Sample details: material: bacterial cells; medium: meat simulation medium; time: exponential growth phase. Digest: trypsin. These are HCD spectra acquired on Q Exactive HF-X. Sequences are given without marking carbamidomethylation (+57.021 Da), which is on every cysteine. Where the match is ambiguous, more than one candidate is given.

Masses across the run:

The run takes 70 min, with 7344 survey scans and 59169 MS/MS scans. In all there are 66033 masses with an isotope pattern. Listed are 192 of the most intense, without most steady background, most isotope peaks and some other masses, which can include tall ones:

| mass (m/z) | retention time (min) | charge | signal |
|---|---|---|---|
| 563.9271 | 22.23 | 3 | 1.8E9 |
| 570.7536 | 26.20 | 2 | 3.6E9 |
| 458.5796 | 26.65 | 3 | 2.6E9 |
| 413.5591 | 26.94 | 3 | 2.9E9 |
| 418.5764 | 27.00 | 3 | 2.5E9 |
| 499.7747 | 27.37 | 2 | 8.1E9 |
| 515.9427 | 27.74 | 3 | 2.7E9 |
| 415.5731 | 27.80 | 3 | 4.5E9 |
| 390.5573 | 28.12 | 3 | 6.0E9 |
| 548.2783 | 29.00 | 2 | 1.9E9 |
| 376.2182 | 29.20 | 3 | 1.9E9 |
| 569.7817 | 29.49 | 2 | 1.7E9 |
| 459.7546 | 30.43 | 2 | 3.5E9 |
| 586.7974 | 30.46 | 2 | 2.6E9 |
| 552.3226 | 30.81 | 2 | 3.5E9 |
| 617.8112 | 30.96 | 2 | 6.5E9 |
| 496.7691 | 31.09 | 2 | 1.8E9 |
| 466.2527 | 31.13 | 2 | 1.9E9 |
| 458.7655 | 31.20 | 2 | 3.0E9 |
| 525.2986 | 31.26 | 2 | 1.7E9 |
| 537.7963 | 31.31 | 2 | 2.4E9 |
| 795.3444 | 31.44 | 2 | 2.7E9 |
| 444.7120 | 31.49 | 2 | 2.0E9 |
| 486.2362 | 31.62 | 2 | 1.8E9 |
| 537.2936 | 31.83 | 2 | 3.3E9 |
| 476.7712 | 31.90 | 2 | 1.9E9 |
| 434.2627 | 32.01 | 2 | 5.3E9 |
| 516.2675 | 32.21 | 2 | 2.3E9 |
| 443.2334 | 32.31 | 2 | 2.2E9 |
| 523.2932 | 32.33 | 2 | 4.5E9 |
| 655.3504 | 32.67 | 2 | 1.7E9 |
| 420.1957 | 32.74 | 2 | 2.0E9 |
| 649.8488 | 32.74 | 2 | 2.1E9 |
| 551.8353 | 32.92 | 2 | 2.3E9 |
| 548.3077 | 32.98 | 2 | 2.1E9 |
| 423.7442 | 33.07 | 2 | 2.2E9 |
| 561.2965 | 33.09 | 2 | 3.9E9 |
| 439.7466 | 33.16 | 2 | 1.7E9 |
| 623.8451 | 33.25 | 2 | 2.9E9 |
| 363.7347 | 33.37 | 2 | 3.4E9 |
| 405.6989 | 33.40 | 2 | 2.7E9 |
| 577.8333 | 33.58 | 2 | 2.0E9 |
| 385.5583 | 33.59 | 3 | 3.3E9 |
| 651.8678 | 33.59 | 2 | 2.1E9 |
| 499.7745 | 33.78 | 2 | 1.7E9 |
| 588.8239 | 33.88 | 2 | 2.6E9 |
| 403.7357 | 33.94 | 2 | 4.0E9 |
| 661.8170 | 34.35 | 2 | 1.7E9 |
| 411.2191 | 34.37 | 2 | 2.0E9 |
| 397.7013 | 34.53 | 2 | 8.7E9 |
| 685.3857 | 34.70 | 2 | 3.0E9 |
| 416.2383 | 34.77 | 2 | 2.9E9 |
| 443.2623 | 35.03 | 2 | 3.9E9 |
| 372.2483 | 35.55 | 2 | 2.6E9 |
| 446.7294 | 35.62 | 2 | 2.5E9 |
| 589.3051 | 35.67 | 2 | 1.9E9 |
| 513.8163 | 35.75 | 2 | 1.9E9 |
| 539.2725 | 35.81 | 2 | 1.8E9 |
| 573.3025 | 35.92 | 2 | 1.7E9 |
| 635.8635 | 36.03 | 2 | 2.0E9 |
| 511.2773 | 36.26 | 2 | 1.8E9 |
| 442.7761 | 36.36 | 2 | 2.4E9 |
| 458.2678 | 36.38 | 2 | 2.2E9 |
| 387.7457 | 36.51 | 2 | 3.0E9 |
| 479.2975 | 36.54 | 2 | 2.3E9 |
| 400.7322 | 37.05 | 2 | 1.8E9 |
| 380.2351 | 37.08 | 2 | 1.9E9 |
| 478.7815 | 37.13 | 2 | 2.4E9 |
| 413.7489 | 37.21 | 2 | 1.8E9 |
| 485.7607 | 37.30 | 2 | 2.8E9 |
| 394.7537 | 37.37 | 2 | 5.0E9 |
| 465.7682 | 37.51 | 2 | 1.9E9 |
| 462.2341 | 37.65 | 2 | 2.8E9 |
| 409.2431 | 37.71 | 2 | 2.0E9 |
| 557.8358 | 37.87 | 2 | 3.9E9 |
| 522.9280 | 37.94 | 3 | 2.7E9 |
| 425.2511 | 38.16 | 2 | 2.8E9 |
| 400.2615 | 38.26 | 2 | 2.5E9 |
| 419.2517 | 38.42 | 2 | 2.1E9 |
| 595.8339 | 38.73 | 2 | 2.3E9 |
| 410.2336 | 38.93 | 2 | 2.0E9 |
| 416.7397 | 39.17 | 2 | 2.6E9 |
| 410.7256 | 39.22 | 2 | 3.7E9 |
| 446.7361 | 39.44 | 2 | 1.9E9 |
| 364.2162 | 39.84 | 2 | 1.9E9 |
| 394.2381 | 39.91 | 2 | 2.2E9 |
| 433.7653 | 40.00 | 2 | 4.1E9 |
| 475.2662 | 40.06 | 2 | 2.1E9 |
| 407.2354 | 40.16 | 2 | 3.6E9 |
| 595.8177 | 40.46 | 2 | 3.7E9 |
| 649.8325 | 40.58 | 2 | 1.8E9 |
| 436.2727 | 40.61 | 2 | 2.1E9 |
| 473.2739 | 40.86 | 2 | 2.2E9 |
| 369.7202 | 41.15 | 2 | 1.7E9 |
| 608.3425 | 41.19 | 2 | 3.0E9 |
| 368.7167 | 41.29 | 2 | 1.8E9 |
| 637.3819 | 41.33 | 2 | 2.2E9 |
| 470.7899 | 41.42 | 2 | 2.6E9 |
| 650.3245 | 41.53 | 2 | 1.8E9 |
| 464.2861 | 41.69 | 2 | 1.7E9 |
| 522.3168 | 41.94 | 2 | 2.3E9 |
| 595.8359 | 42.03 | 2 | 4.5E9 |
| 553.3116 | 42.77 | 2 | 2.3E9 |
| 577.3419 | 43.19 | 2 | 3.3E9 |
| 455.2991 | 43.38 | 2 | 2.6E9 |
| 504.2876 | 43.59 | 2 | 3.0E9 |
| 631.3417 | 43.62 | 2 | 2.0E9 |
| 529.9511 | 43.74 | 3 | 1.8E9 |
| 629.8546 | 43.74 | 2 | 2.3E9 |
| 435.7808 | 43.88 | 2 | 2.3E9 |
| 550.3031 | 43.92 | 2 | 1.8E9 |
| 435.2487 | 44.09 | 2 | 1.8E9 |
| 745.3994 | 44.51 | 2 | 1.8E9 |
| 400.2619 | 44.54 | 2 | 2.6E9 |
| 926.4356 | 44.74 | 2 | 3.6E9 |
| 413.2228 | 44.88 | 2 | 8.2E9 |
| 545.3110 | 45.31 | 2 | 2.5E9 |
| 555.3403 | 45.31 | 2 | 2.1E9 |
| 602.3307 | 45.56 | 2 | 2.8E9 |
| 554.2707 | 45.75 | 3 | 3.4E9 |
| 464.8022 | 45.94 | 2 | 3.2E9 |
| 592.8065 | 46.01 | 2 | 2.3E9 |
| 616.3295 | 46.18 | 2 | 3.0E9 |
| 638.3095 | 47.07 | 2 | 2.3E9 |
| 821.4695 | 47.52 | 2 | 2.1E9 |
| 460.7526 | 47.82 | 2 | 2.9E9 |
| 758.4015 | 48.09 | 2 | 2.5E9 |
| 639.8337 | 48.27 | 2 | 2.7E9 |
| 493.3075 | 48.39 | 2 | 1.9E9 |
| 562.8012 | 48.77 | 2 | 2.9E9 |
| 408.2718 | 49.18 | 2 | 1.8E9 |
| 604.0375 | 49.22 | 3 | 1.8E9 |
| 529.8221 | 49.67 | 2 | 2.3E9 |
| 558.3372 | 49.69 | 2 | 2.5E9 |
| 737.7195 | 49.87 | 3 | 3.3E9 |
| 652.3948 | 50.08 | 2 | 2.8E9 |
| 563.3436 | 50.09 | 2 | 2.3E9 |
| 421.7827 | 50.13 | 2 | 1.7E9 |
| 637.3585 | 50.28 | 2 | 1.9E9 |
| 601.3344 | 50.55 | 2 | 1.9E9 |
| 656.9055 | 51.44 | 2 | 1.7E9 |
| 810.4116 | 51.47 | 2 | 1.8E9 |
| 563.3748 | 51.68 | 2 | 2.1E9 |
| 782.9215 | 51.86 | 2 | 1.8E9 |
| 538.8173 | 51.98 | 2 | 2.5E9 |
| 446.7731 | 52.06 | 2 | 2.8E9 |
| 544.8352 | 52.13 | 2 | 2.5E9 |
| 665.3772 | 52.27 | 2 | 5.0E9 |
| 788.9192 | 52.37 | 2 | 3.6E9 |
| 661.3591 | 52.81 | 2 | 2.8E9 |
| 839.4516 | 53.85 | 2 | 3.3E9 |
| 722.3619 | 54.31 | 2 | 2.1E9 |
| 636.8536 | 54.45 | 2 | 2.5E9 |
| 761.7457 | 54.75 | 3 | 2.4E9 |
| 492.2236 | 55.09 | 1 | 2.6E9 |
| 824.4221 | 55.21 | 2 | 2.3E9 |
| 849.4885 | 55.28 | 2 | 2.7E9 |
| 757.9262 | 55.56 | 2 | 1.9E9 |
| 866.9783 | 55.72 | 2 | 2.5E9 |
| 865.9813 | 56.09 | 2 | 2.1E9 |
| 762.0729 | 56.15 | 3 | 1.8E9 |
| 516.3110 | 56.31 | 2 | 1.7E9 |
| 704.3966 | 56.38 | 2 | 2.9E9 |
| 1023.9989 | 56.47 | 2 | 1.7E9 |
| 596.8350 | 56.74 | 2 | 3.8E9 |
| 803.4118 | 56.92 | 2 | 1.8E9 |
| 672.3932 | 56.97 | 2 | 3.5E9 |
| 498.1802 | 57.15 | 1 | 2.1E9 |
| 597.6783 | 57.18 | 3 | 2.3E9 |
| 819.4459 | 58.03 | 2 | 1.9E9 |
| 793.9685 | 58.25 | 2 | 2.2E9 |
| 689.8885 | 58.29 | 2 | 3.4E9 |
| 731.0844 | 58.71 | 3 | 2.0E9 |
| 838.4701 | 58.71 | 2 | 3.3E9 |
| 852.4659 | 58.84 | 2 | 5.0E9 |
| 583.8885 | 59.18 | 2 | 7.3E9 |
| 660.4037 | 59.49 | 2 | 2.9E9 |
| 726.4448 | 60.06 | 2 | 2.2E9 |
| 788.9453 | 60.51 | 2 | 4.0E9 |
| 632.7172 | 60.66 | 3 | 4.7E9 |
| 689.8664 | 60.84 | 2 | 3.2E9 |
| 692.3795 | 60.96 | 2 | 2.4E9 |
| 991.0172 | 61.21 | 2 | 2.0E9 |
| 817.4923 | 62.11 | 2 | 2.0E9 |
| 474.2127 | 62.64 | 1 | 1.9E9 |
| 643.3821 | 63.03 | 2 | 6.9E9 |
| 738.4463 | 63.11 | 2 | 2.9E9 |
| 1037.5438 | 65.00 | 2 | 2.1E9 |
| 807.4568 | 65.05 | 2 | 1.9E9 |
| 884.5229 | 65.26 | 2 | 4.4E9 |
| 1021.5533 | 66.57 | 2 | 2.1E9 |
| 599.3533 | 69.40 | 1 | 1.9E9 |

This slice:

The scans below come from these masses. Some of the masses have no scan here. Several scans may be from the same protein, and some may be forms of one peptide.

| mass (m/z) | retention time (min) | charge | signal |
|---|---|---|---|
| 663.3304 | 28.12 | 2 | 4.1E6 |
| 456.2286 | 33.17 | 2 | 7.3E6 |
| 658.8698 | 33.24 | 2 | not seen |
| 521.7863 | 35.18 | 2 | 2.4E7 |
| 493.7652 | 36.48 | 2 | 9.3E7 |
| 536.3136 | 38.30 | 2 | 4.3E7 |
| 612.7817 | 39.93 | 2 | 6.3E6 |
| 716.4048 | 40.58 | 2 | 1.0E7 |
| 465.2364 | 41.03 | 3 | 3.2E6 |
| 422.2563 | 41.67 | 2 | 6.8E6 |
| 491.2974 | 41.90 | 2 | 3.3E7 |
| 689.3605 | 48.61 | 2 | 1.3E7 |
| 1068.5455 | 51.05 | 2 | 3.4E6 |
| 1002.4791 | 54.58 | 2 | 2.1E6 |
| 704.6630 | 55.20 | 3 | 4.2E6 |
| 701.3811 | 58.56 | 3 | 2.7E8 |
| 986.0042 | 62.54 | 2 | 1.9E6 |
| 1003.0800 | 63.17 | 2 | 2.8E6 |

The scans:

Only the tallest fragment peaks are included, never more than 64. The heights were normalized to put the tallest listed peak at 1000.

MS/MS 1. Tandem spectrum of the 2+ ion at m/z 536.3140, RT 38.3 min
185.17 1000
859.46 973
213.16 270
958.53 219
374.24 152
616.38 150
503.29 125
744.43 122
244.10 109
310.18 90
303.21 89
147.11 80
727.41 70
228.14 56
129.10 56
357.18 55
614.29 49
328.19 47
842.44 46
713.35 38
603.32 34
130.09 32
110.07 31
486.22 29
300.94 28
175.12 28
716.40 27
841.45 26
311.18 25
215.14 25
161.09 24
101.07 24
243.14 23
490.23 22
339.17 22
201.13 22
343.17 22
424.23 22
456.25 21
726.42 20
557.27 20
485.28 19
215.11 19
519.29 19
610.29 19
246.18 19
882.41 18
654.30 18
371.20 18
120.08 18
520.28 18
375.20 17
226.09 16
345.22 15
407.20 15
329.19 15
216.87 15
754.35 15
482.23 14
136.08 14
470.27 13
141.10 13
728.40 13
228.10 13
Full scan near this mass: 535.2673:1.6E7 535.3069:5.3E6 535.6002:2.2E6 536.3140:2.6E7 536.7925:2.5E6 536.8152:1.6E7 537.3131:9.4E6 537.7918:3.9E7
Candidate: IVDQLEAGVK
Match confidence: secure, 99%
Protein: Dihydrolipoyl dehydrogenase (lpdA, A0A1D2L484)
Matched peaks:
185.17 1000 <a2>
859.46 973 <y8>
213.16 270 <b2>
958.53 219 <y9>
374.24 152 <y4>
616.38 150 <y6>
503.29 125 <y5>
744.43 122 <y7>
244.10 109 <int DQ>
310.18 90 <b3-H2O>
303.21 89 <y3>
147.11 80 <y1>
727.41 70 <y7-NH3>
228.14 56 <int AGV>
129.10 56 <y1-H2O>
357.18 55 <int DQL>
614.29 49 <unassigned>
328.19 47 <b3>
842.44 46 <y8-NH3>
713.35 38 <unassigned>
603.32 34 <unassigned>
130.09 32 <y1-NH3>
110.07 31 <unassigned>
486.22 29 <int DQLE>
300.94 28 <unassigned>
175.12 28 <unassigned>
716.40 27 <unassigned>
841.45 26 <y8-H2O>
311.18 25 <unassigned>
215.14 25 <int LE-CO>
161.09 24 <unassigned>
101.07 24 <immonium Q>
243.14 23 <int LE>
490.23 22 <unassigned>
339.17 22 <unassigned>
201.13 22 <unassigned>
343.17 22 <int VDQ>
424.23 22 <unassigned>
456.25 21 <b4>
726.42 20 <y7-H2O>
557.27 20 <unassigned>
485.28 19 <y5-H2O>
215.11 19 <int VD>
519.29 19 <unassigned>
610.29 19 <unassigned>
246.18 19 <y2>
882.41 18 <unassigned>
654.30 18 <unassigned>
371.20 18 <int QLE>
120.08 18 <unassigned>
520.28 18 <unassigned>
375.20 17 <unassigned>
226.09 16 <unassigned>
345.22 15 <unassigned>
407.20 15 <unassigned>
329.19 15 <unassigned>
216.87 15 <unassigned>
754.35 15 <unassigned>
482.23 14 <unassigned>
136.08 14 <unassigned>
470.27 13 <unassigned>
141.10 13 <unassigned>
728.40 13 <unassigned>
228.10 13 <unassigned>

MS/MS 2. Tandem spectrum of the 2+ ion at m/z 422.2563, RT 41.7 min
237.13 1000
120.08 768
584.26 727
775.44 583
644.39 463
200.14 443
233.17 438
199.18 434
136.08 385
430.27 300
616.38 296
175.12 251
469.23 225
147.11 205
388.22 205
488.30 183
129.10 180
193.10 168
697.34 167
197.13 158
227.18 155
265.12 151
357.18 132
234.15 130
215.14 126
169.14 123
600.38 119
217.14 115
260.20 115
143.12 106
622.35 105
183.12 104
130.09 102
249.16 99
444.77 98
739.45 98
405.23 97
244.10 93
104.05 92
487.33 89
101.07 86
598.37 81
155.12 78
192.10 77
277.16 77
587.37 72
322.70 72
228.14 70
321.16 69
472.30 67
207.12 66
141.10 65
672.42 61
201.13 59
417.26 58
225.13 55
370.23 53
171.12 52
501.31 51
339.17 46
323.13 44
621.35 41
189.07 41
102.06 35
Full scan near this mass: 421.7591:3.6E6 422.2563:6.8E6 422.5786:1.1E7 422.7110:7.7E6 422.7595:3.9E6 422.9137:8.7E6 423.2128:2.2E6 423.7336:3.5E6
Candidate: NIENIIK
Match confidence: probable, 90%
Protein: Transcription antiterminator BglG (licT, A0A1D2KEQ0)
Matched peaks:
237.13 1000 <unassigned>
120.08 768 <unassigned>
584.26 727 <unassigned>
775.44 583 <unassigned>
644.39 463 <unassigned>
200.14 443 <a2>
233.17 438 <unassigned>
199.18 434 <unassigned>
136.08 385 <unassigned>
430.27 300 <unassigned>
616.38 296 <y5>
175.12 251 <unassigned>
469.23 225 <unassigned>
147.11 205 <y1>
388.22 205 <unassigned>
488.30 183 <unassigned>
129.10 180 <y1-H2O>
193.10 168 <unassigned>
697.34 167 <unassigned>
197.13 158 <unassigned>
227.18 155 <unassigned>
265.12 151 <unassigned>
357.18 132 <b3>
234.15 130 <unassigned>
215.14 126 <unassigned>
169.14 123 <unassigned>
600.38 119 <unassigned>
217.14 115 <unassigned>
260.20 115 <y2>
143.12 106 <unassigned>
622.35 105 <unassigned>
183.12 104 <unassigned>
130.09 102 <y1-NH3>
249.16 99 <unassigned>
444.77 98 <unassigned>
739.45 98 <unassigned>
405.23 97 <unassigned>
244.10 93 <unassigned>
104.05 92 <unassigned>
487.33 89 <y4>
101.07 86 <unassigned>
598.37 81 <y5-H2O>
155.12 78 <unassigned>
192.10 77 <unassigned>
277.16 77 <unassigned>
587.37 72 <unassigned>
322.70 72 <unassigned>
228.14 70 <b2>
321.16 69 <unassigned>
472.30 67 <unassigned>
207.12 66 <unassigned>
141.10 65 <unassigned>
672.42 61 <unassigned>
201.13 59 <unassigned>
417.26 58 <unassigned>
225.13 55 <unassigned>
370.23 53 <unassigned>
171.12 52 <unassigned>
501.31 51 <unassigned>
339.17 46 <b3-H2O>
323.13 44 <unassigned>
621.35 41 <unassigned>
189.07 41 <unassigned>
102.06 35 <immonium E>

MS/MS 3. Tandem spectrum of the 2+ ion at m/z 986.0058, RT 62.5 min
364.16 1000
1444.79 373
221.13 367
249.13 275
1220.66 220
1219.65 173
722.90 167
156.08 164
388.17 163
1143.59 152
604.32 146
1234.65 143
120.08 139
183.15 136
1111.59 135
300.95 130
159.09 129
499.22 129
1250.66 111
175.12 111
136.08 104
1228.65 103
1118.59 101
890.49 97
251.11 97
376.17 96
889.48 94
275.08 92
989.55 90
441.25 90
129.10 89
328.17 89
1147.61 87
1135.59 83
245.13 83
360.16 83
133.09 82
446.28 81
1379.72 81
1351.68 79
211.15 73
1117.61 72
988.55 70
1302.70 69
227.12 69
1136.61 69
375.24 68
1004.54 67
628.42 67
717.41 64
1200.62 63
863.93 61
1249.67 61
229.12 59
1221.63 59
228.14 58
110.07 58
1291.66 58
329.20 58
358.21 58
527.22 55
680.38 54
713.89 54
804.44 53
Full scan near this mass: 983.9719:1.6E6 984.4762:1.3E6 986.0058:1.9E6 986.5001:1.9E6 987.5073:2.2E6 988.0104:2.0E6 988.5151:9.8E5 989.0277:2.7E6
Candidate: TFDYPLSSTELLYLTAH
Match confidence: secure, 99%
Protein: Transcription antiterminator BglG (licT, A0A1D2KEQ0)
Matched peaks:
364.16 1000 <b3>
1444.79 373 <y13>
221.13 367 <a2>
249.13 275 <b2>
1220.66 220 <unassigned>
1219.65 173 <unassigned>
722.90 167 <y13 2+>
156.08 164 <y1>
388.17 163 <unassigned>
1143.59 152 <unassigned>
604.32 146 <y5>
1234.65 143 <y11>
120.08 139 <immonium F>
183.15 136 <int PL-CO>
1111.59 135 <unassigned>
300.95 130 <unassigned>
159.09 129 <unassigned>
499.22 129 <a4>
1250.66 111 <unassigned>
175.12 111 <unassigned>
136.08 104 <immonium Y>
1228.65 103 <unassigned>
1118.59 101 <unassigned>
890.49 97 <unassigned>
251.11 97 <unassigned>
376.17 96 <unassigned>
889.48 94 <unassigned>
275.08 92 <unassigned>
989.55 90 <unassigned>
441.25 90 <y4>
129.10 89 <unassigned>
328.17 89 <y3>
1147.61 87 <y10>
1135.59 83 <unassigned>
245.13 83 <unassigned>
360.16 83 <unassigned>
133.09 82 <unassigned>
446.28 81 <unassigned>
1379.72 81 <unassigned>
1351.68 79 <unassigned>
211.15 73 <int PL>
1117.61 72 <unassigned>
988.55 70 <unassigned>
1302.70 69 <unassigned>
227.12 69 <y2>
1136.61 69 <unassigned>
375.24 68 <unassigned>
1004.54 67 <unassigned>
628.42 67 <unassigned>
717.41 64 <y6>
1200.62 63 <unassigned>
863.93 61 <unassigned>
1249.67 61 <unassigned>
229.12 59 <unassigned>
1221.63 59 <unassigned>
228.14 58 <unassigned>
110.07 58 <immonium H>
1291.66 58 <unassigned>
329.20 58 <unassigned>
358.21 58 <unassigned>
527.22 55 <b4>
680.38 54 <unassigned>
713.89 54 <y13-H2O 2+>
804.44 53 <y14 2+>

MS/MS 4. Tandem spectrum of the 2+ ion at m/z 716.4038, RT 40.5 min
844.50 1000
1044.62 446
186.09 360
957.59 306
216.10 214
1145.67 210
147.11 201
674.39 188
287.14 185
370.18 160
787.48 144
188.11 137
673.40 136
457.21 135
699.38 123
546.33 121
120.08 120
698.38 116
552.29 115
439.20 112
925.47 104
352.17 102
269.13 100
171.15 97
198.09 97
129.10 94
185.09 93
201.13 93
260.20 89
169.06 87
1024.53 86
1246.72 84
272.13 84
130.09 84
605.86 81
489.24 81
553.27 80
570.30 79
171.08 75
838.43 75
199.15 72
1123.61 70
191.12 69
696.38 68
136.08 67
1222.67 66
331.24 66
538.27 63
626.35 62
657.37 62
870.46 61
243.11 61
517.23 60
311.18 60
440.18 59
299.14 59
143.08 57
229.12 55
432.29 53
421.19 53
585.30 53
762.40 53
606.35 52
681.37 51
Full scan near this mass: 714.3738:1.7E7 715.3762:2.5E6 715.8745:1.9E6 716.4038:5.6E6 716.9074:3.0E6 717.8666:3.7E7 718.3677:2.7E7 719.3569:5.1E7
Candidate: ANTTSIGLQNTAIK
Match confidence: secure, 99%
Protein: Dihydrolipoyl dehydrogenase (lpdA, A0A1D2L484)
Matched peaks:
844.50 1000 <y8>
1044.62 446 <y10>
186.09 360 <b2>
957.59 306 <y9>
216.10 214 <int NT>
1145.67 210 <y11>
147.11 201 <y1>
674.39 188 <y6>
287.14 185 <b3>
370.18 160 <b4-H2O>
787.48 144 <y7>
188.11 137 <int NT-CO>
673.40 136 <unassigned>
457.21 135 <b5-H2O>
699.38 123 <unassigned>
546.33 121 <y5>
120.08 120 <unassigned>
698.38 116 <unassigned>
552.29 115 <unassigned>
439.20 112 <unassigned>
925.47 104 <unassigned>
352.17 102 <unassigned>
269.13 100 <b3-H2O>
171.15 97 <unassigned>
198.09 97 <int NT-H2O>
129.10 94 <y1-H2O>
185.09 93 <unassigned>
201.13 93 <int SI>
260.20 89 <y2>
169.06 87 <b2-NH3>
1024.53 86 <unassigned>
1246.72 84 <y12>
272.13 84 <unassigned>
130.09 84 <y1-NH3>
605.86 81 <unassigned>
489.24 81 <unassigned>
553.27 80 <unassigned>
570.30 79 <b6-H2O>
171.08 75 <unassigned>
838.43 75 <unassigned>
199.15 72 <unassigned>
1123.61 70 <unassigned>
191.12 69 <unassigned>
696.38 68 <unassigned>
136.08 67 <unassigned>
1222.67 66 <unassigned>
331.24 66 <y3>
538.27 63 <unassigned>
626.35 62 <unassigned>
657.37 62 <y6-NH3>
870.46 61 <unassigned>
243.11 61 <int QN>
517.23 60 <unassigned>
311.18 60 <unassigned>
440.18 59 <unassigned>
299.14 59 <unassigned>
143.08 57 <unassigned>
229.12 55 <unassigned>
432.29 53 <unassigned>
421.19 53 <unassigned>
585.30 53 <unassigned>
762.40 53 <unassigned>
606.35 52 <unassigned>
681.37 51 <unassigned>

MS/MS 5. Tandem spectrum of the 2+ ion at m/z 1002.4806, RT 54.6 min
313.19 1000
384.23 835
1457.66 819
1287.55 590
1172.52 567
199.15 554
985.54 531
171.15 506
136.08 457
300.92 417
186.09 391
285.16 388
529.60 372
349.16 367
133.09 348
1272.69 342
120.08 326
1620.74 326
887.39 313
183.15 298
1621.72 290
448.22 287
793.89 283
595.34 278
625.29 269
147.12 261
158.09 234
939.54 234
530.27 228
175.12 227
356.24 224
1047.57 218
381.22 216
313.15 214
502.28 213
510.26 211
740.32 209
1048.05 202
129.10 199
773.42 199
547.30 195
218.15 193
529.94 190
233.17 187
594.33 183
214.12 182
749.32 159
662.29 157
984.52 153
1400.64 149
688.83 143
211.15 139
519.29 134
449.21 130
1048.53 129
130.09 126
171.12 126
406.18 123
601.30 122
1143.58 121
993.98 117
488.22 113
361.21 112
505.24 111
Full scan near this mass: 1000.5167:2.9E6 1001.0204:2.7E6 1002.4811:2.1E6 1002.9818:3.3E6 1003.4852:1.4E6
Candidate: VVNAYGLDGIDFDDEYAK
Match confidence: secure, 99%
Protein: Chitinase (CNY62_04650, A0A1D2LA21)
Matched peaks:
313.19 1000 <b3>
384.23 835 <b4>
1457.66 819 <y13>
1287.55 590 <y11>
1172.52 567 <y10>
199.15 554 <b2>
985.54 531 <unassigned>
171.15 506 <a2>
136.08 457 <immonium Y>
300.92 417 <unassigned>
186.09 391 <int NA>
285.16 388 <int VNA>
529.60 372 <unassigned>
349.16 367 <int NAY>
133.09 348 <unassigned>
1272.69 342 <unassigned>
120.08 326 <immonium F>
1620.74 326 <y14>
887.39 313 <y7>
183.15 298 <unassigned>
1621.72 290 <unassigned>
448.22 287 <int VNAY>
793.89 283 <unassigned>
595.34 278 <unassigned>
625.29 269 <y5>
147.12 261 <y1>
158.09 234 <int NA-CO>
939.54 234 <unassigned>
530.27 228 <b5-NH3>
175.12 227 <unassigned>
356.24 224 <a4>
1047.57 218 <unassigned>
381.22 216 <y3>
313.15 214 <unassigned>
502.28 213 <unassigned>
510.26 211 <y4>
740.32 209 <y6>
1048.05 202 <unassigned>
129.10 199 <y1-H2O>
773.42 199 <unassigned>
547.30 195 <unassigned>
218.15 193 <y2>
529.94 190 <unassigned>
233.17 187 <unassigned>
594.33 183 <unassigned>
214.12 182 <int VN>
749.32 159 <unassigned>
662.29 157 <unassigned>
984.52 153 <b10-H2O>
1400.64 149 <y12>
688.83 143 <unassigned>
211.15 139 <unassigned>
519.29 134 <unassigned>
449.21 130 <unassigned>
1048.53 129 <unassigned>
130.09 126 <y1-NH3>
171.12 126 <int GL>
406.18 123 <int NAYG>
601.30 122 <unassigned>
1143.58 121 <unassigned>
993.98 117 <unassigned>
488.22 113 <unassigned>
361.21 112 <unassigned>
505.24 111 <unassigned>

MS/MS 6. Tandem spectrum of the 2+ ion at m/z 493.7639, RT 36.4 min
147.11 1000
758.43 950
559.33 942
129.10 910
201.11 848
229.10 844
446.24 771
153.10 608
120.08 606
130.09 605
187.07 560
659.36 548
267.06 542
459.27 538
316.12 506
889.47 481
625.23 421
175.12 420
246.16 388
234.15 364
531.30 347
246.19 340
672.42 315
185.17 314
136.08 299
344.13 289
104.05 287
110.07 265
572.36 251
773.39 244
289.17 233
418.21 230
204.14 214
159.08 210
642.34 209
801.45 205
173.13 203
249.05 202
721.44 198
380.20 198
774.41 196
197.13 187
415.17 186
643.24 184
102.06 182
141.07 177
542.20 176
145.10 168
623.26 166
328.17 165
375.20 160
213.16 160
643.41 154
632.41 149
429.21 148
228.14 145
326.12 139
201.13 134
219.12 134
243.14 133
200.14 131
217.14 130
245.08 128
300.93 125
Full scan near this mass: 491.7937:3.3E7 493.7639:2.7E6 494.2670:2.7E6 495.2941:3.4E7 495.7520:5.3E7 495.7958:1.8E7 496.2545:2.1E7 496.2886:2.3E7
Candidate: PMVQLEGGR
Match confidence: probable, 90%
Also possible: VAGFAHEAGK [outside chance, 5%]
Protein: DNA-directed RNA polymerase subunit beta' (rpoC, P77839)
Matched peaks, taking the likeliest candidate:
147.11 1000 <unassigned>
758.43 950 <y7>
559.33 942 <unassigned>
129.10 910 <unassigned>
201.11 848 <a2>
229.10 844 <b2>
446.24 771 <unassigned>
153.10 608 <unassigned>
120.08 606 <unassigned>
130.09 605 <unassigned>
187.07 560 <unassigned>
659.36 548 <y6>
267.06 542 <unassigned>
459.27 538 <unassigned>
316.12 506 <unassigned>
889.47 481 <y8>
625.23 421 <unassigned>
175.12 420 <y1>
246.16 388 <unassigned>
234.15 364 <unassigned>
531.30 347 <y5>
246.19 340 <unassigned>
672.42 315 <unassigned>
185.17 314 <unassigned>
136.08 299 <unassigned>
344.13 289 <unassigned>
104.05 287 <immonium M>
110.07 265 <unassigned>
572.36 251 <unassigned>
773.39 244 <unassigned>
289.17 233 <y3>
418.21 230 <y4>
204.14 214 <unassigned>
159.08 210 <unassigned>
642.34 209 <unassigned>
801.45 205 <unassigned>
173.13 203 <unassigned>
249.05 202 <unassigned>
721.44 198 <unassigned>
380.20 198 <unassigned>
774.41 196 <unassigned>
197.13 187 <unassigned>
415.17 186 <unassigned>
643.24 184 <unassigned>
102.06 182 <immonium E>
141.07 177 <unassigned>
542.20 176 <unassigned>
145.10 168 <unassigned>
623.26 166 <unassigned>
328.17 165 <b3>
375.20 160 <unassigned>
213.16 160 <unassigned>
643.41 154 <unassigned>
632.41 149 <unassigned>
429.21 148 <unassigned>
228.14 145 <unassigned>
326.12 139 <unassigned>
201.13 134 <unassigned>
219.12 134 <unassigned>
243.14 133 <unassigned>
200.14 131 <unassigned>
217.14 130 <unassigned>
245.08 128 <unassigned>
300.93 125 <unassigned>

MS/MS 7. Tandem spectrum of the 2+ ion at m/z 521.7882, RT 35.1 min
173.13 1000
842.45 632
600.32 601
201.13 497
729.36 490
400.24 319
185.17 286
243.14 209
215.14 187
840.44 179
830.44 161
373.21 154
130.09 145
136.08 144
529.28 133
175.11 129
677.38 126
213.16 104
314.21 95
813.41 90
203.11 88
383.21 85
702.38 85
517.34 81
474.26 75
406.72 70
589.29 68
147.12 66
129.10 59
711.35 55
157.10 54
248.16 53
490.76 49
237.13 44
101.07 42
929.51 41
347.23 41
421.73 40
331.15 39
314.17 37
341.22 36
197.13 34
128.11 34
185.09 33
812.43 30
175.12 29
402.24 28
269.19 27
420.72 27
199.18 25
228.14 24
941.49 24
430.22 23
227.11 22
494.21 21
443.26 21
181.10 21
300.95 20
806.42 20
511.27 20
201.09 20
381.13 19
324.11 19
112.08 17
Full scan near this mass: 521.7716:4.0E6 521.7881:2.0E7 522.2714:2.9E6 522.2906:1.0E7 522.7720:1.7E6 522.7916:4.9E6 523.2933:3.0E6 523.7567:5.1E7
Candidate: SILEAEPQR
Match confidence: secure, 99%
Protein: tRNA (Adenine(22)-N(1))-methyltransferase (trmK, A0A1D2KNF6)
Matched peaks:
173.13 1000 <a2>
842.45 632 <y7>
600.32 601 <y5>
201.13 497 <b2>
729.36 490 <y6>
400.24 319 <y3>
185.17 286 <unassigned>
243.14 209 <int LE>
215.14 187 <int LE-CO>
840.44 179 <unassigned>
830.44 161 <unassigned>
373.21 154 <unassigned>
130.09 145 <unassigned>
136.08 144 <unassigned>
529.28 133 <y4>
175.11 129 <unassigned>
677.38 126 <unassigned>
213.16 104 <unassigned>
314.21 95 <b3>
813.41 90 <unassigned>
203.11 88 <unassigned>
383.21 85 <y3-NH3>
702.38 85 <unassigned>
517.34 81 <unassigned>
474.26 75 <unassigned>
406.72 70 <unassigned>
589.29 68 <unassigned>
147.12 66 <unassigned>
129.10 59 <unassigned>
711.35 55 <y6-H2O>
157.10 54 <unassigned>
248.16 53 <unassigned>
490.76 49 <unassigned>
237.13 44 <unassigned>
101.07 42 <immonium Q>
929.51 41 <unassigned>
347.23 41 <unassigned>
421.73 40 <y7 2+>
331.15 39 <unassigned>
314.17 37 <int LEA>
341.22 36 <unassigned>
197.13 34 <unassigned>
128.11 34 <unassigned>
185.09 33 <unassigned>
812.43 30 <unassigned>
175.12 29 <y1>
402.24 28 <unassigned>
269.19 27 <unassigned>
420.72 27 <unassigned>
199.18 25 <unassigned>
228.14 24 <unassigned>
941.49 24 <unassigned>
430.22 23 <unassigned>
227.11 22 <int EP>
494.21 21 <unassigned>
443.26 21 <b4>
181.10 21 <unassigned>
300.95 20 <unassigned>
806.42 20 <unassigned>
511.27 20 <y4-H2O>
201.09 20 <int EA>
381.13 19 <unassigned>
324.11 19 <unassigned>
112.08 17 <unassigned>

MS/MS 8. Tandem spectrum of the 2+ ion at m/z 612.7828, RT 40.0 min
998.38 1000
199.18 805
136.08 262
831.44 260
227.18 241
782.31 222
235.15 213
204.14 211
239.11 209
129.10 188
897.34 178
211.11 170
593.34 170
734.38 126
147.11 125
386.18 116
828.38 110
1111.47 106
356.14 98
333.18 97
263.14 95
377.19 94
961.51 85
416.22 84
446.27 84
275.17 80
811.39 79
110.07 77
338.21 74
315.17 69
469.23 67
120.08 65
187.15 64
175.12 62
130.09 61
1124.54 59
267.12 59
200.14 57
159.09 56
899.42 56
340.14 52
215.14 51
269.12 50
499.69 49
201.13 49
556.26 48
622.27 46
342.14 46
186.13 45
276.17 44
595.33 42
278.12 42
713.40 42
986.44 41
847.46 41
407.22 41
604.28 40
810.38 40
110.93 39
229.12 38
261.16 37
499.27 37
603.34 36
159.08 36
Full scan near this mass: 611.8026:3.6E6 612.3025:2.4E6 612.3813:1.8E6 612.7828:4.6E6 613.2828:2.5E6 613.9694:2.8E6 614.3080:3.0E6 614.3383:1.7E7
Candidate: no confident match

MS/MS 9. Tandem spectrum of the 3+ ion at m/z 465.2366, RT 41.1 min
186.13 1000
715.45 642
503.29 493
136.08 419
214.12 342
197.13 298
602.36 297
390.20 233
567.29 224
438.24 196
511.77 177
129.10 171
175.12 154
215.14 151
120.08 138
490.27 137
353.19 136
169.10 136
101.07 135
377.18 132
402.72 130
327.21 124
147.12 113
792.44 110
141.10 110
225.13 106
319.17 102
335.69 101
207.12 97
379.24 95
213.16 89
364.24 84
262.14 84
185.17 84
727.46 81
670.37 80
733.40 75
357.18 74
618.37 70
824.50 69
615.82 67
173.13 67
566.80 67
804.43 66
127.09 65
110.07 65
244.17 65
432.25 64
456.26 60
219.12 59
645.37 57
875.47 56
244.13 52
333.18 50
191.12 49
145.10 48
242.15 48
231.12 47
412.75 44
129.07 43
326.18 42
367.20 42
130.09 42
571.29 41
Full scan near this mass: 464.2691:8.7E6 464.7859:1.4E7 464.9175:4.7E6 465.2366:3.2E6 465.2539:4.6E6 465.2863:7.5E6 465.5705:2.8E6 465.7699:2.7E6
Candidate: YAETHFEVLER
Match confidence: probable, 90%
Protein: Pseudouridine synthase (yjbO, A0A2X0QQA0)
Matched peaks:
186.13 1000 <unassigned>
715.45 642 <unassigned>
503.29 493 <unassigned>
136.08 419 <immonium Y>
214.12 342 <unassigned>
197.13 298 <unassigned>
602.36 297 <unassigned>
390.20 233 <unassigned>
567.29 224 <unassigned>
438.24 196 <unassigned>
511.77 177 <unassigned>
129.10 171 <unassigned>
175.12 154 <y1>
215.14 151 <unassigned>
120.08 138 <immonium F>
490.27 137 <unassigned>
353.19 136 <unassigned>
169.10 136 <unassigned>
101.07 135 <unassigned>
377.18 132 <unassigned>
402.72 130 <unassigned>
327.21 124 <unassigned>
147.12 113 <unassigned>
792.44 110 <y6>
141.10 110 <unassigned>
225.13 106 <unassigned>
319.17 102 <unassigned>
335.69 101 <unassigned>
207.12 97 <a2>
379.24 95 <unassigned>
213.16 89 <unassigned>
364.24 84 <unassigned>
262.14 84 <unassigned>
185.17 84 <unassigned>
727.46 81 <unassigned>
670.37 80 <unassigned>
733.40 75 <unassigned>
357.18 74 <unassigned>
618.37 70 <unassigned>
824.50 69 <unassigned>
615.82 67 <y10 2+>
173.13 67 <unassigned>
566.80 67 <unassigned>
804.43 66 <unassigned>
127.09 65 <unassigned>
110.07 65 <immonium H>
244.17 65 <unassigned>
432.25 64 <unassigned>
456.26 60 <unassigned>
219.12 59 <unassigned>
645.37 57 <y5>
875.47 56 <unassigned>
244.13 52 <unassigned>
333.18 50 <unassigned>
191.12 49 <unassigned>
145.10 48 <unassigned>
242.15 48 <unassigned>
231.12 47 <unassigned>
412.75 44 <unassigned>
129.07 43 <unassigned>
326.18 42 <unassigned>
367.20 42 <unassigned>
130.09 42 <unassigned>
571.29 41 <y9-H2O 2+>

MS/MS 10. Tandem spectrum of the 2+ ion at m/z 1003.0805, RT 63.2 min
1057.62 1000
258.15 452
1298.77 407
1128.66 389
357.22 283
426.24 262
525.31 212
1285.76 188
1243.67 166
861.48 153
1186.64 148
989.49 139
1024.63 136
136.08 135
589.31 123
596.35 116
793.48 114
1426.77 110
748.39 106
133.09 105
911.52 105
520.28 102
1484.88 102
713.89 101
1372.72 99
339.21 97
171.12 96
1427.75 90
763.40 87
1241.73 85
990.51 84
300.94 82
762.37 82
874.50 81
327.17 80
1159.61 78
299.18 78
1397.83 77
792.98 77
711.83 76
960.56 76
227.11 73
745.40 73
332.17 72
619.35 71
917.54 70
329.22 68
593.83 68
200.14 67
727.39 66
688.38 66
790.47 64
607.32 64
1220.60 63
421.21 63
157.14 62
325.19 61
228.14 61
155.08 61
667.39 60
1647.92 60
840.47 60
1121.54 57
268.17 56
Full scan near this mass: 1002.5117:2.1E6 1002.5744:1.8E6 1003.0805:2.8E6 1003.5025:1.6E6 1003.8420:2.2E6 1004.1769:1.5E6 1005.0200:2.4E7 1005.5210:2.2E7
Candidate: SAVVYSVGLAPGLTNLMLAK picked at isotope +1
Match confidence: probable, 90%
Protein: Saccharopine dehydrogenase NADP binding domain-containing protein (CNY62_00770, A0A1D2L6B2)
Matched peaks:
1057.62 1000 <y10>
258.15 452 <b3>
1298.77 407 <y13>
1128.66 389 <y11>
357.22 283 <b4>
426.24 262 <unassigned>
525.31 212 <unassigned>
1285.76 188 <unassigned>
1243.67 166 <unassigned>
861.48 153 <unassigned>
1186.64 148 <unassigned>
989.49 139 <unassigned>
1024.63 136 <unassigned>
136.08 135 <immonium Y>
589.31 123 <b6-H2O>
596.35 116 <int PGLTNL>
793.48 114 <unassigned>
1426.77 110 <unassigned>
748.39 106 <unassigned>
133.09 105 <unassigned>
911.52 105 <unassigned>
520.28 102 <b5>
1484.88 102 <y15>
713.89 101 <unassigned>
1372.72 99 <unassigned>
339.21 97 <b4-H2O>
171.12 96 <int AV>
1427.75 90 <unassigned>
763.40 87 <b8>
1241.73 85 <y12>
990.51 84 <unassigned>
300.94 82 <unassigned>
762.37 82 <unassigned>
874.50 81 <unassigned>
327.17 80 <unassigned>
1159.61 78 <unassigned>
299.18 78 <unassigned>
1397.83 77 <y14>
792.98 77 <unassigned>
711.83 76 <unassigned>
960.56 76 <unassigned>
227.11 73 <unassigned>
745.40 73 <b8-H2O>
332.17 72 <unassigned>
619.35 71 <unassigned>
917.54 70 <unassigned>
329.22 68 <a4>
593.83 68 <unassigned>
200.14 67 <y2-H2O>
727.39 66 <unassigned>
688.38 66 <b7-H2O>
790.47 64 <y7>
607.32 64 <b6>
1220.60 63 <unassigned>
421.21 63 <unassigned>
157.14 62 <unassigned>
325.19 61 <unassigned>
228.14 61 <int NL>
155.08 61 <int PG>
667.39 60 <unassigned>
1647.92 60 <unassigned>
840.47 60 <unassigned>
1121.54 57 <unassigned>
268.17 56 <int PGL>

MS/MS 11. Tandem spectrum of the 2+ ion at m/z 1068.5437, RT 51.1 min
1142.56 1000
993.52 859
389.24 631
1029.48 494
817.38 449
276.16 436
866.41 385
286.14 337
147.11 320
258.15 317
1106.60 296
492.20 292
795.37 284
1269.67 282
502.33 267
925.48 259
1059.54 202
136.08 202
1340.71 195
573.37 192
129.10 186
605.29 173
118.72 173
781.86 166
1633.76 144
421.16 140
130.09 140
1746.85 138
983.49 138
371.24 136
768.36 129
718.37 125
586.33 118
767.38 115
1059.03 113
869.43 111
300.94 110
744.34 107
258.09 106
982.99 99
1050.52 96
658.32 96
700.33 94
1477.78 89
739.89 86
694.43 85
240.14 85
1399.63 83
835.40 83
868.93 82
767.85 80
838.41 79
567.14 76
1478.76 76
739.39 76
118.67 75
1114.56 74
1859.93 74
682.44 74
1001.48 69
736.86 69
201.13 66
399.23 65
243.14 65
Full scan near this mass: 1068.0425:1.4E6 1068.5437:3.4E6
Candidate: VADIGSDHAYLPCYAIIEK picked at isotope +1
Match confidence: secure, 99%
Protein: tRNA (Adenine(22)-N(1))-methyltransferase (trmK, A0A1D2KNF6)
Matched peaks:
1142.56 1000 <b11>
993.52 859 <y8>
389.24 631 <y3>
1029.48 494 <b10>
817.38 449 <b15 2+>
276.16 436 <y2>
866.41 385 <b9>
286.14 337 <b3>
147.11 320 <y1>
258.15 317 <a3>
1106.60 296 <y9>
492.20 292 <int PCYA>
795.37 284 <b8>
1269.67 282 <y10>
502.33 267 <y4>
925.48 259 <y16 2+>
1059.54 202 <precursor-NH3 2+>
136.08 202 <immonium Y>
1340.71 195 <y11>
573.37 192 <y5>
129.10 186 <y1-H2O>
605.29 173 <int PCYAI>
118.72 173 <unassigned>
781.86 166 <b14 2+>
1633.76 144 <b15>
421.16 140 <int PCY>
130.09 140 <y1-NH3>
1746.85 138 <b16>
983.49 138 <y17 2+ isotope>
371.24 136 <y3-H2O>
768.36 129 <unassigned>
718.37 125 <int PCYAII>
586.33 118 <unassigned>
767.38 115 <a8>
1059.03 113 <precursor-H2O 2+>
869.43 111 <y15 2+ isotope>
300.94 110 <unassigned>
744.34 107 <unassigned>
258.09 106 <int PC>
982.99 99 <y17 2+>
1050.52 96 <unassigned>
658.32 96 <b7>
700.33 94 <b13 2+>
1477.78 89 <y12>
739.89 86 <y12 2+ isotope>
694.43 85 <unassigned>
240.14 85 <unassigned>
1399.63 83 <unassigned>
835.40 83 <unassigned>
868.93 82 <y15 2+>
767.85 80 <unassigned>
838.41 79 <a9>
567.14 76 <unassigned>
1478.76 76 <unassigned>
739.39 76 <y12 2+>
118.67 75 <unassigned>
1114.56 74 <a11>
1859.93 74 <b17>
682.44 74 <unassigned>
1001.48 69 <a10>
736.86 69 <unassigned>
201.13 66 <unassigned>
399.23 65 <b4>
243.14 65 <int IE>

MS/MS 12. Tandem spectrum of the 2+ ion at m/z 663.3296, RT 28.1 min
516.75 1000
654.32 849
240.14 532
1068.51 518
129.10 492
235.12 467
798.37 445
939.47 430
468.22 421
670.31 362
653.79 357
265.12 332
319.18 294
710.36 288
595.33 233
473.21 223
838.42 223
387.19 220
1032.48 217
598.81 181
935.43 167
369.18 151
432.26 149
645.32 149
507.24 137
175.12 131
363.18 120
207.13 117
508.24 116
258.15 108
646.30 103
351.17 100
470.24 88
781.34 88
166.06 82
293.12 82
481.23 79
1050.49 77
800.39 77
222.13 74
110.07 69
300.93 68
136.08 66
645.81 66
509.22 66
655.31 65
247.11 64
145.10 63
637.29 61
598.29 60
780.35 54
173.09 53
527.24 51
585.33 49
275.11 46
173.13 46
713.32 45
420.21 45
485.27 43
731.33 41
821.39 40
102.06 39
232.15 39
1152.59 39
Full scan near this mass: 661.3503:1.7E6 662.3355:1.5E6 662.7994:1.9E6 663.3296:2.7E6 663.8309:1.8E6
Candidate: EKETQDYISGR
Match confidence: secure, 99%
Protein: Phosphate ABC transporter (ATP-binding protein) (pstB, A0A1D2K0S1)
Matched peaks:
516.75 1000 <unassigned>
654.32 849 <unassigned>
240.14 532 <b2-H2O>
1068.51 518 <y9>
129.10 492 <unassigned>
235.12 467 <unassigned>
798.37 445 <unassigned>
939.47 430 <y8>
468.22 421 <unassigned>
670.31 362 <unassigned>
653.79 357 <unassigned>
265.12 332 <unassigned>
319.18 294 <y3>
710.36 288 <y6>
595.33 233 <y5>
473.21 223 <unassigned>
838.42 223 <y7>
387.19 220 <b3>
1032.48 217 <unassigned>
598.81 181 <y10 2+>
935.43 167 <unassigned>
369.18 151 <b3-H2O>
432.26 149 <y4>
645.32 149 <unassigned>
507.24 137 <unassigned>
175.12 131 <y1>
363.18 120 <unassigned>
207.13 117 <unassigned>
508.24 116 <unassigned>
258.15 108 <b2>
646.30 103 <unassigned>
351.17 100 <unassigned>
470.24 88 <y8 2+>
781.34 88 <unassigned>
166.06 82 <unassigned>
293.12 82 <unassigned>
481.23 79 <unassigned>
1050.49 77 <y9-H2O>
800.39 77 <unassigned>
222.13 74 <unassigned>
110.07 69 <unassigned>
300.93 68 <unassigned>
136.08 66 <immonium Y>
645.81 66 <unassigned>
509.22 66 <unassigned>
655.31 65 <unassigned>
247.11 64 <unassigned>
145.10 63 <unassigned>
637.29 61 <unassigned>
598.29 60 <b5-H2O>
780.35 54 <unassigned>
173.09 53 <unassigned>
527.24 51 <unassigned>
585.33 49 <unassigned>
275.11 46 <unassigned>
173.13 46 <unassigned>
713.32 45 <b6-H2O>
420.21 45 <unassigned>
485.27 43 <unassigned>
731.33 41 <b6>
821.39 40 <y7-NH3>
102.06 39 <a1>
232.15 39 <y2>
1152.59 39 <unassigned>

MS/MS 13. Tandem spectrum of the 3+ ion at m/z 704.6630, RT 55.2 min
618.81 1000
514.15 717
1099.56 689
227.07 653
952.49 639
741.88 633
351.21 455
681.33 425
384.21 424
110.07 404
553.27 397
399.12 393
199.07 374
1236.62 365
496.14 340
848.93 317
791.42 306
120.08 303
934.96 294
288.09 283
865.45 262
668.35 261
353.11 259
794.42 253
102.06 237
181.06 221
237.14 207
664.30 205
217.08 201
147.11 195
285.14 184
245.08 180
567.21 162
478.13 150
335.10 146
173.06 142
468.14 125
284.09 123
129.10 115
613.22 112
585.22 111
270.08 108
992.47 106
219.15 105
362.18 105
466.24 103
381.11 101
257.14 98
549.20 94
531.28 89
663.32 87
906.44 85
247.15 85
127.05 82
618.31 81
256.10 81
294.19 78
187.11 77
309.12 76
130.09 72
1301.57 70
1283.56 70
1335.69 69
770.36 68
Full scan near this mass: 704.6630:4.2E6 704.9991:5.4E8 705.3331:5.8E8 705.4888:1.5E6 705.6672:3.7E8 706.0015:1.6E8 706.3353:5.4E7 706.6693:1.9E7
Candidate: ENGDDVFVHFSAIGGDGFKT
Match confidence: probable, 90%
Protein: Cold-shock protein (MX635_05070, A0AAW8RCA1, Carnobacterium divergens)
Matched peaks:
618.81 1000 <y12 2+>
514.15 717 <b5-NH3>
1099.56 689 <y11>
227.07 653 <b2-NH3>
952.49 639 <y10>
741.88 633 <y14 2+>
351.21 455 <unassigned>
681.33 425 <y7>
384.21 424 <int FVH>
110.07 404 <immonium H>
553.27 397 <unassigned>
399.12 393 <b4-NH3>
199.07 374 <unassigned>
1236.62 365 <y12>
496.14 340 <unassigned>
848.93 317 <y16 2+>
791.42 306 <y15 2+>
120.08 303 <immonium F>
934.96 294 <y18 2+>
288.09 283 <int GDD>
865.45 262 <y9>
668.35 261 <y13 2+>
353.11 259 <unassigned>
794.42 253 <y8>
102.06 237 <a1>
181.06 221 <unassigned>
237.14 207 <int VH>
664.30 205 <y7-NH3>
217.08 201 <unassigned>
147.11 195 <unassigned>
285.14 184 <int HF>
245.08 180 <unassigned>
567.21 162 <unassigned>
478.13 150 <unassigned>
335.10 146 <unassigned>
173.06 142 <int GD>
468.14 125 <unassigned>
284.09 123 <b3-NH3>
129.10 115 <unassigned>
613.22 112 <b6-NH3>
585.22 111 <unassigned>
270.08 108 <unassigned>
992.47 106 <unassigned>
219.15 105 <int VF-CO>
362.18 105 <int DVF>
466.24 103 <unassigned>
381.11 101 <unassigned>
257.14 98 <int HF-CO>
549.20 94 <unassigned>
531.28 89 <int FVHF>
663.32 87 <y7-H2O>
906.44 85 <y17 2+>
247.15 85 <int VF>
127.05 82 <unassigned>
618.31 81 <unassigned>
256.10 81 <unassigned>
294.19 78 <unassigned>
187.11 77 <unassigned>
309.12 76 <unassigned>
130.09 72 <unassigned>
1301.57 70 <b12-NH3>
1283.56 70 <unassigned>
1335.69 69 <y13>
770.36 68 <unassigned>

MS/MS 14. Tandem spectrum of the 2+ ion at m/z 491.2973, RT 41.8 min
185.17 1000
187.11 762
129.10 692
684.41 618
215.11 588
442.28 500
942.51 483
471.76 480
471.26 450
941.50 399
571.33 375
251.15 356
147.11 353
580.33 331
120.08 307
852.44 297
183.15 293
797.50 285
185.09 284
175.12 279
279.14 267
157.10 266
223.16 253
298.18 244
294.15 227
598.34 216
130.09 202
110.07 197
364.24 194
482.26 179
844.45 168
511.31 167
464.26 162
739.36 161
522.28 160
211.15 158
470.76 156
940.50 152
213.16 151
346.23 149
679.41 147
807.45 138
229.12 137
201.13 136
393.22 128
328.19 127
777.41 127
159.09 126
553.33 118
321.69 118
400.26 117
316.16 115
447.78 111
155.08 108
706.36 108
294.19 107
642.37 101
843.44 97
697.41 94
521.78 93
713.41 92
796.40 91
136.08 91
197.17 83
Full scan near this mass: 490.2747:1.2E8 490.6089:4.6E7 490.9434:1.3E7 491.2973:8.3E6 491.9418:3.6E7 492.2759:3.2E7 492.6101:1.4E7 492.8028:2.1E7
Candidate: SPIIEPIGR
Match confidence: secure, 99%
Protein: Pseudouridine synthase (yjbO, A0A2X0QQA0)
Matched peaks:
185.17 1000 <unassigned>
187.11 762 <unassigned>
129.10 692 <unassigned>
684.41 618 <y6>
215.11 588 <unassigned>
442.28 500 <y4>
942.51 483 <unassigned>
471.76 480 <unassigned>
471.26 450 <unassigned>
941.50 399 <unassigned>
571.33 375 <y5>
251.15 356 <unassigned>
147.11 353 <unassigned>
580.33 331 <unassigned>
120.08 307 <unassigned>
852.44 297 <unassigned>
183.15 293 <unassigned>
797.50 285 <y7>
185.09 284 <b2>
175.12 279 <y1>
279.14 267 <unassigned>
157.10 266 <a2>
223.16 253 <unassigned>
298.18 244 <b3>
294.15 227 <unassigned>
598.34 216 <unassigned>
130.09 202 <unassigned>
110.07 197 <unassigned>
364.24 194 <unassigned>
482.26 179 <unassigned>
844.45 168 <unassigned>
511.31 167 <unassigned>
464.26 162 <unassigned>
739.36 161 <unassigned>
522.28 160 <unassigned>
211.15 158 <unassigned>
470.76 156 <unassigned>
940.50 152 <unassigned>
213.16 151 <unassigned>
346.23 149 <unassigned>
679.41 147 <unassigned>
807.45 138 <unassigned>
229.12 137 <unassigned>
201.13 136 <unassigned>
393.22 128 <unassigned>
328.19 127 <unassigned>
777.41 127 <unassigned>
159.09 126 <unassigned>
553.33 118 <unassigned>
321.69 118 <unassigned>
400.26 117 <unassigned>
316.16 115 <unassigned>
447.78 111 <y8 2+>
155.08 108 <unassigned>
706.36 108 <unassigned>
294.19 107 <unassigned>
642.37 101 <unassigned>
843.44 97 <unassigned>
697.41 94 <unassigned>
521.78 93 <unassigned>
713.41 92 <unassigned>
796.40 91 <unassigned>
136.08 91 <unassigned>
197.17 83 <unassigned>
Likely co-fragmented peptide: HIIFSVANQAVM(+15.99)K (3+), giving y1 = 147.11 | b2 = 251.15 | y2 = 294.15 | b3 = 364.24 | y3 = 393.22 | y4 = 464.26 | b4 = 511.31 | b5 = 598.34 | b6 = 697.41 | y6 = 706.36 | y7 = 777.41

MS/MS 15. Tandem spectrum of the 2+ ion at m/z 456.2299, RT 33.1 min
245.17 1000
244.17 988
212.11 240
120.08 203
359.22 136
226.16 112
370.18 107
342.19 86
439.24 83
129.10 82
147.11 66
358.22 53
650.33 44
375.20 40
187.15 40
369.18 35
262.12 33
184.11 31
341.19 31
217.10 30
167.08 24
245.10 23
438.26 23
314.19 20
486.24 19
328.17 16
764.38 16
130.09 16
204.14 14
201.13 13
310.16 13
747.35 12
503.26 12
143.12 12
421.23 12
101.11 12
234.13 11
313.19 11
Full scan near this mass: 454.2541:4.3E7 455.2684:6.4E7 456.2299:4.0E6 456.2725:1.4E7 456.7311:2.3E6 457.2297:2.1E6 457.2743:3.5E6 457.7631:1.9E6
Candidate: FNFQGNGK
Match confidence: probable, 90%
Protein: Dihydrolipoyl dehydrogenase (lpdA, A0A1D2L484)
Matched peaks:
245.17 1000 <unassigned>
244.17 988 <unassigned>
212.11 240 <unassigned>
120.08 203 <immonium F>
359.22 136 <unassigned>
226.16 112 <unassigned>
370.18 107 <unassigned>
342.19 86 <unassigned>
439.24 83 <unassigned>
129.10 82 <y1-H2O>
147.11 66 <y1>
358.22 53 <unassigned>
650.33 44 <y6>
375.20 40 <y4>
187.15 40 <unassigned>
369.18 35 <unassigned>
262.12 33 <b2>
184.11 31 <unassigned>
341.19 31 <unassigned>
217.10 30 <unassigned>
167.08 24 <unassigned>
245.10 23 <b2-NH3>
438.26 23 <unassigned>
314.19 20 <unassigned>
486.24 19 <y5-NH3>
328.17 16 <unassigned>
764.38 16 <y7>
130.09 16 <y1-NH3>
204.14 14 <y2>
201.13 13 <unassigned>
310.16 13 <unassigned>
747.35 12 <y7-NH3>
503.26 12 <y5>
143.12 12 <unassigned>
421.23 12 <unassigned>
101.11 12 <immonium K>
234.13 11 <a2>
313.19 11 <unassigned>

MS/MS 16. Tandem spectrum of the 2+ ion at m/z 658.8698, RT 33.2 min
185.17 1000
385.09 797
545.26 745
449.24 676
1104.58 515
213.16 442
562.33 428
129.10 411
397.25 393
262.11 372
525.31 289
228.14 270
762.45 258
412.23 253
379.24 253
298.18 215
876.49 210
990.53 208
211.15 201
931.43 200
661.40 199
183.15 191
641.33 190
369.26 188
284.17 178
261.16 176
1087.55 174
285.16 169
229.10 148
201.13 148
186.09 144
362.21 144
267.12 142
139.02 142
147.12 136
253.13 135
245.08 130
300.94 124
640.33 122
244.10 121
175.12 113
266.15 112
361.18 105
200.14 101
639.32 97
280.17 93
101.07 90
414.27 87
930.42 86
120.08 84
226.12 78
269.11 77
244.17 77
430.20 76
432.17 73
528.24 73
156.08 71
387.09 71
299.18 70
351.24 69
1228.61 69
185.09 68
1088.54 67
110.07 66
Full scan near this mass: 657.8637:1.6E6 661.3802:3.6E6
Candidate: VLNNNTVISTNK
Match confidence: secure, 99%
Protein: Transcription antiterminator BglG (licT, A0A1D2KEQ0)
Matched peaks:
185.17 1000 <a2>
385.09 797 <unassigned>
545.26 745 <unassigned>
449.24 676 <y4>
1104.58 515 <y10>
213.16 442 <b2>
562.33 428 <y5>
129.10 411 <y1-H2O>
397.25 393 <unassigned>
262.11 372 <unassigned>
525.31 289 <unassigned>
228.14 270 <unassigned>
762.45 258 <y7>
412.23 253 <unassigned>
379.24 253 <unassigned>
298.18 215 <unassigned>
876.49 210 <y8>
990.53 208 <y9>
211.15 201 <unassigned>
931.43 200 <unassigned>
661.40 199 <y6>
183.15 191 <unassigned>
641.33 190 <unassigned>
369.26 188 <unassigned>
284.17 178 <unassigned>
261.16 176 <y2>
1087.55 174 <y10-NH3>
285.16 169 <unassigned>
229.10 148 <unassigned>
201.13 148 <unassigned>
186.09 144 <unassigned>
362.21 144 <y3>
267.12 142 <unassigned>
139.02 142 <unassigned>
147.12 136 <y1>
253.13 135 <unassigned>
245.08 130 <unassigned>
300.94 124 <unassigned>
640.33 122 <unassigned>
244.10 121 <unassigned>
175.12 113 <unassigned>
266.15 112 <unassigned>
361.18 105 <unassigned>
200.14 101 <unassigned>
639.32 97 <b6-NH3>
280.17 93 <unassigned>
101.07 90 <unassigned>
414.27 87 <unassigned>
930.42 86 <unassigned>
120.08 84 <unassigned>
226.12 78 <unassigned>
269.11 77 <unassigned>
244.17 77 <unassigned>
430.20 76 <unassigned>
432.17 73 <unassigned>
528.24 73 <unassigned>
156.08 71 <unassigned>
387.09 71 <unassigned>
299.18 70 <unassigned>
351.24 69 <unassigned>
1228.61 69 <unassigned>
185.09 68 <unassigned>
1088.54 67 <unassigned>
110.07 66 <unassigned>

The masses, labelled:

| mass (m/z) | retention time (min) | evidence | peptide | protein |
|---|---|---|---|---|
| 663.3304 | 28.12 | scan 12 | EKETQDYISGR | pstB |
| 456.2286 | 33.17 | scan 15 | FNFQGNGK | lpdA |
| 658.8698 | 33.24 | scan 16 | VLNNNTVISTNK | licT |
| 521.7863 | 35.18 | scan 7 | SILEAEPQR | trmK |
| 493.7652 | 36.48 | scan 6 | PMVQLEGGR | rpoC |
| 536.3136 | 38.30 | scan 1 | IVDQLEAGVK | lpdA |
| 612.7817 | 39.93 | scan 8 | unknown | - |
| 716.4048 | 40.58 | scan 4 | ANTTSIGLQNTAIK | lpdA |
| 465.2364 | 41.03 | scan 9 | YAETHFEVLER | yjbO |
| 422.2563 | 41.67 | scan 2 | NIENIIK | licT |
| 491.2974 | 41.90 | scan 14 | SPIIEPIGR | yjbO |
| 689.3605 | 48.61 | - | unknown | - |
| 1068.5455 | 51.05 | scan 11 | VADIGSDHAYLPCYAIIEK picked at isotope +1 | trmK |
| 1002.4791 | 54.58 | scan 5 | VVNAYGLDGIDFDDEYAK | Chitinase (A0A1D2LA21) |
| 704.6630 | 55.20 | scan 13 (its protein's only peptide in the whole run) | ENGDDVFVHFSAIGGDGFKT | Cold-shock protein (A0AAW8RCA1) (rests on one peptide) |
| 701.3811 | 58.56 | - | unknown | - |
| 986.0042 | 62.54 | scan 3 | TFDYPLSSTELLYLTAH | licT |
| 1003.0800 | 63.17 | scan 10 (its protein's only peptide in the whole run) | SAVVYSVGLAPGLTNLMLAK picked at isotope +1 | Saccharopine dehydrogenase NADP binding domain-containing protein (A0A1D2L6B2) (rests on one peptide) |

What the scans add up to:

- Scans 1, 4 and 15: 3 peptides of Dihydrolipoyl dehydrogenase (lpdA, A0A1D2L484). These scans cover residues 96-105, 289-302 and 393-400 of its 480 residues.
- Scans 2, 3 and 16: 3 peptides of Transcription antiterminator BglG (licT, A0A1D2KEQ0). These scans cover residues 6-17, 181-187 and 253-269 of its 277 residues.
- Scans 7 and 11: 2 peptides of tRNA (Adenine(22)-N(1))-methyltransferase (trmK, A0A1D2KNF6). These scans cover residues 23-41 and 104-112 of its 233 residues.
- Scans 9 and 14: 2 peptides of Pseudouridine synthase (yjbO, A0A2X0QQA0). These scans cover residues 178-186 and 202-212 of its 293 residues.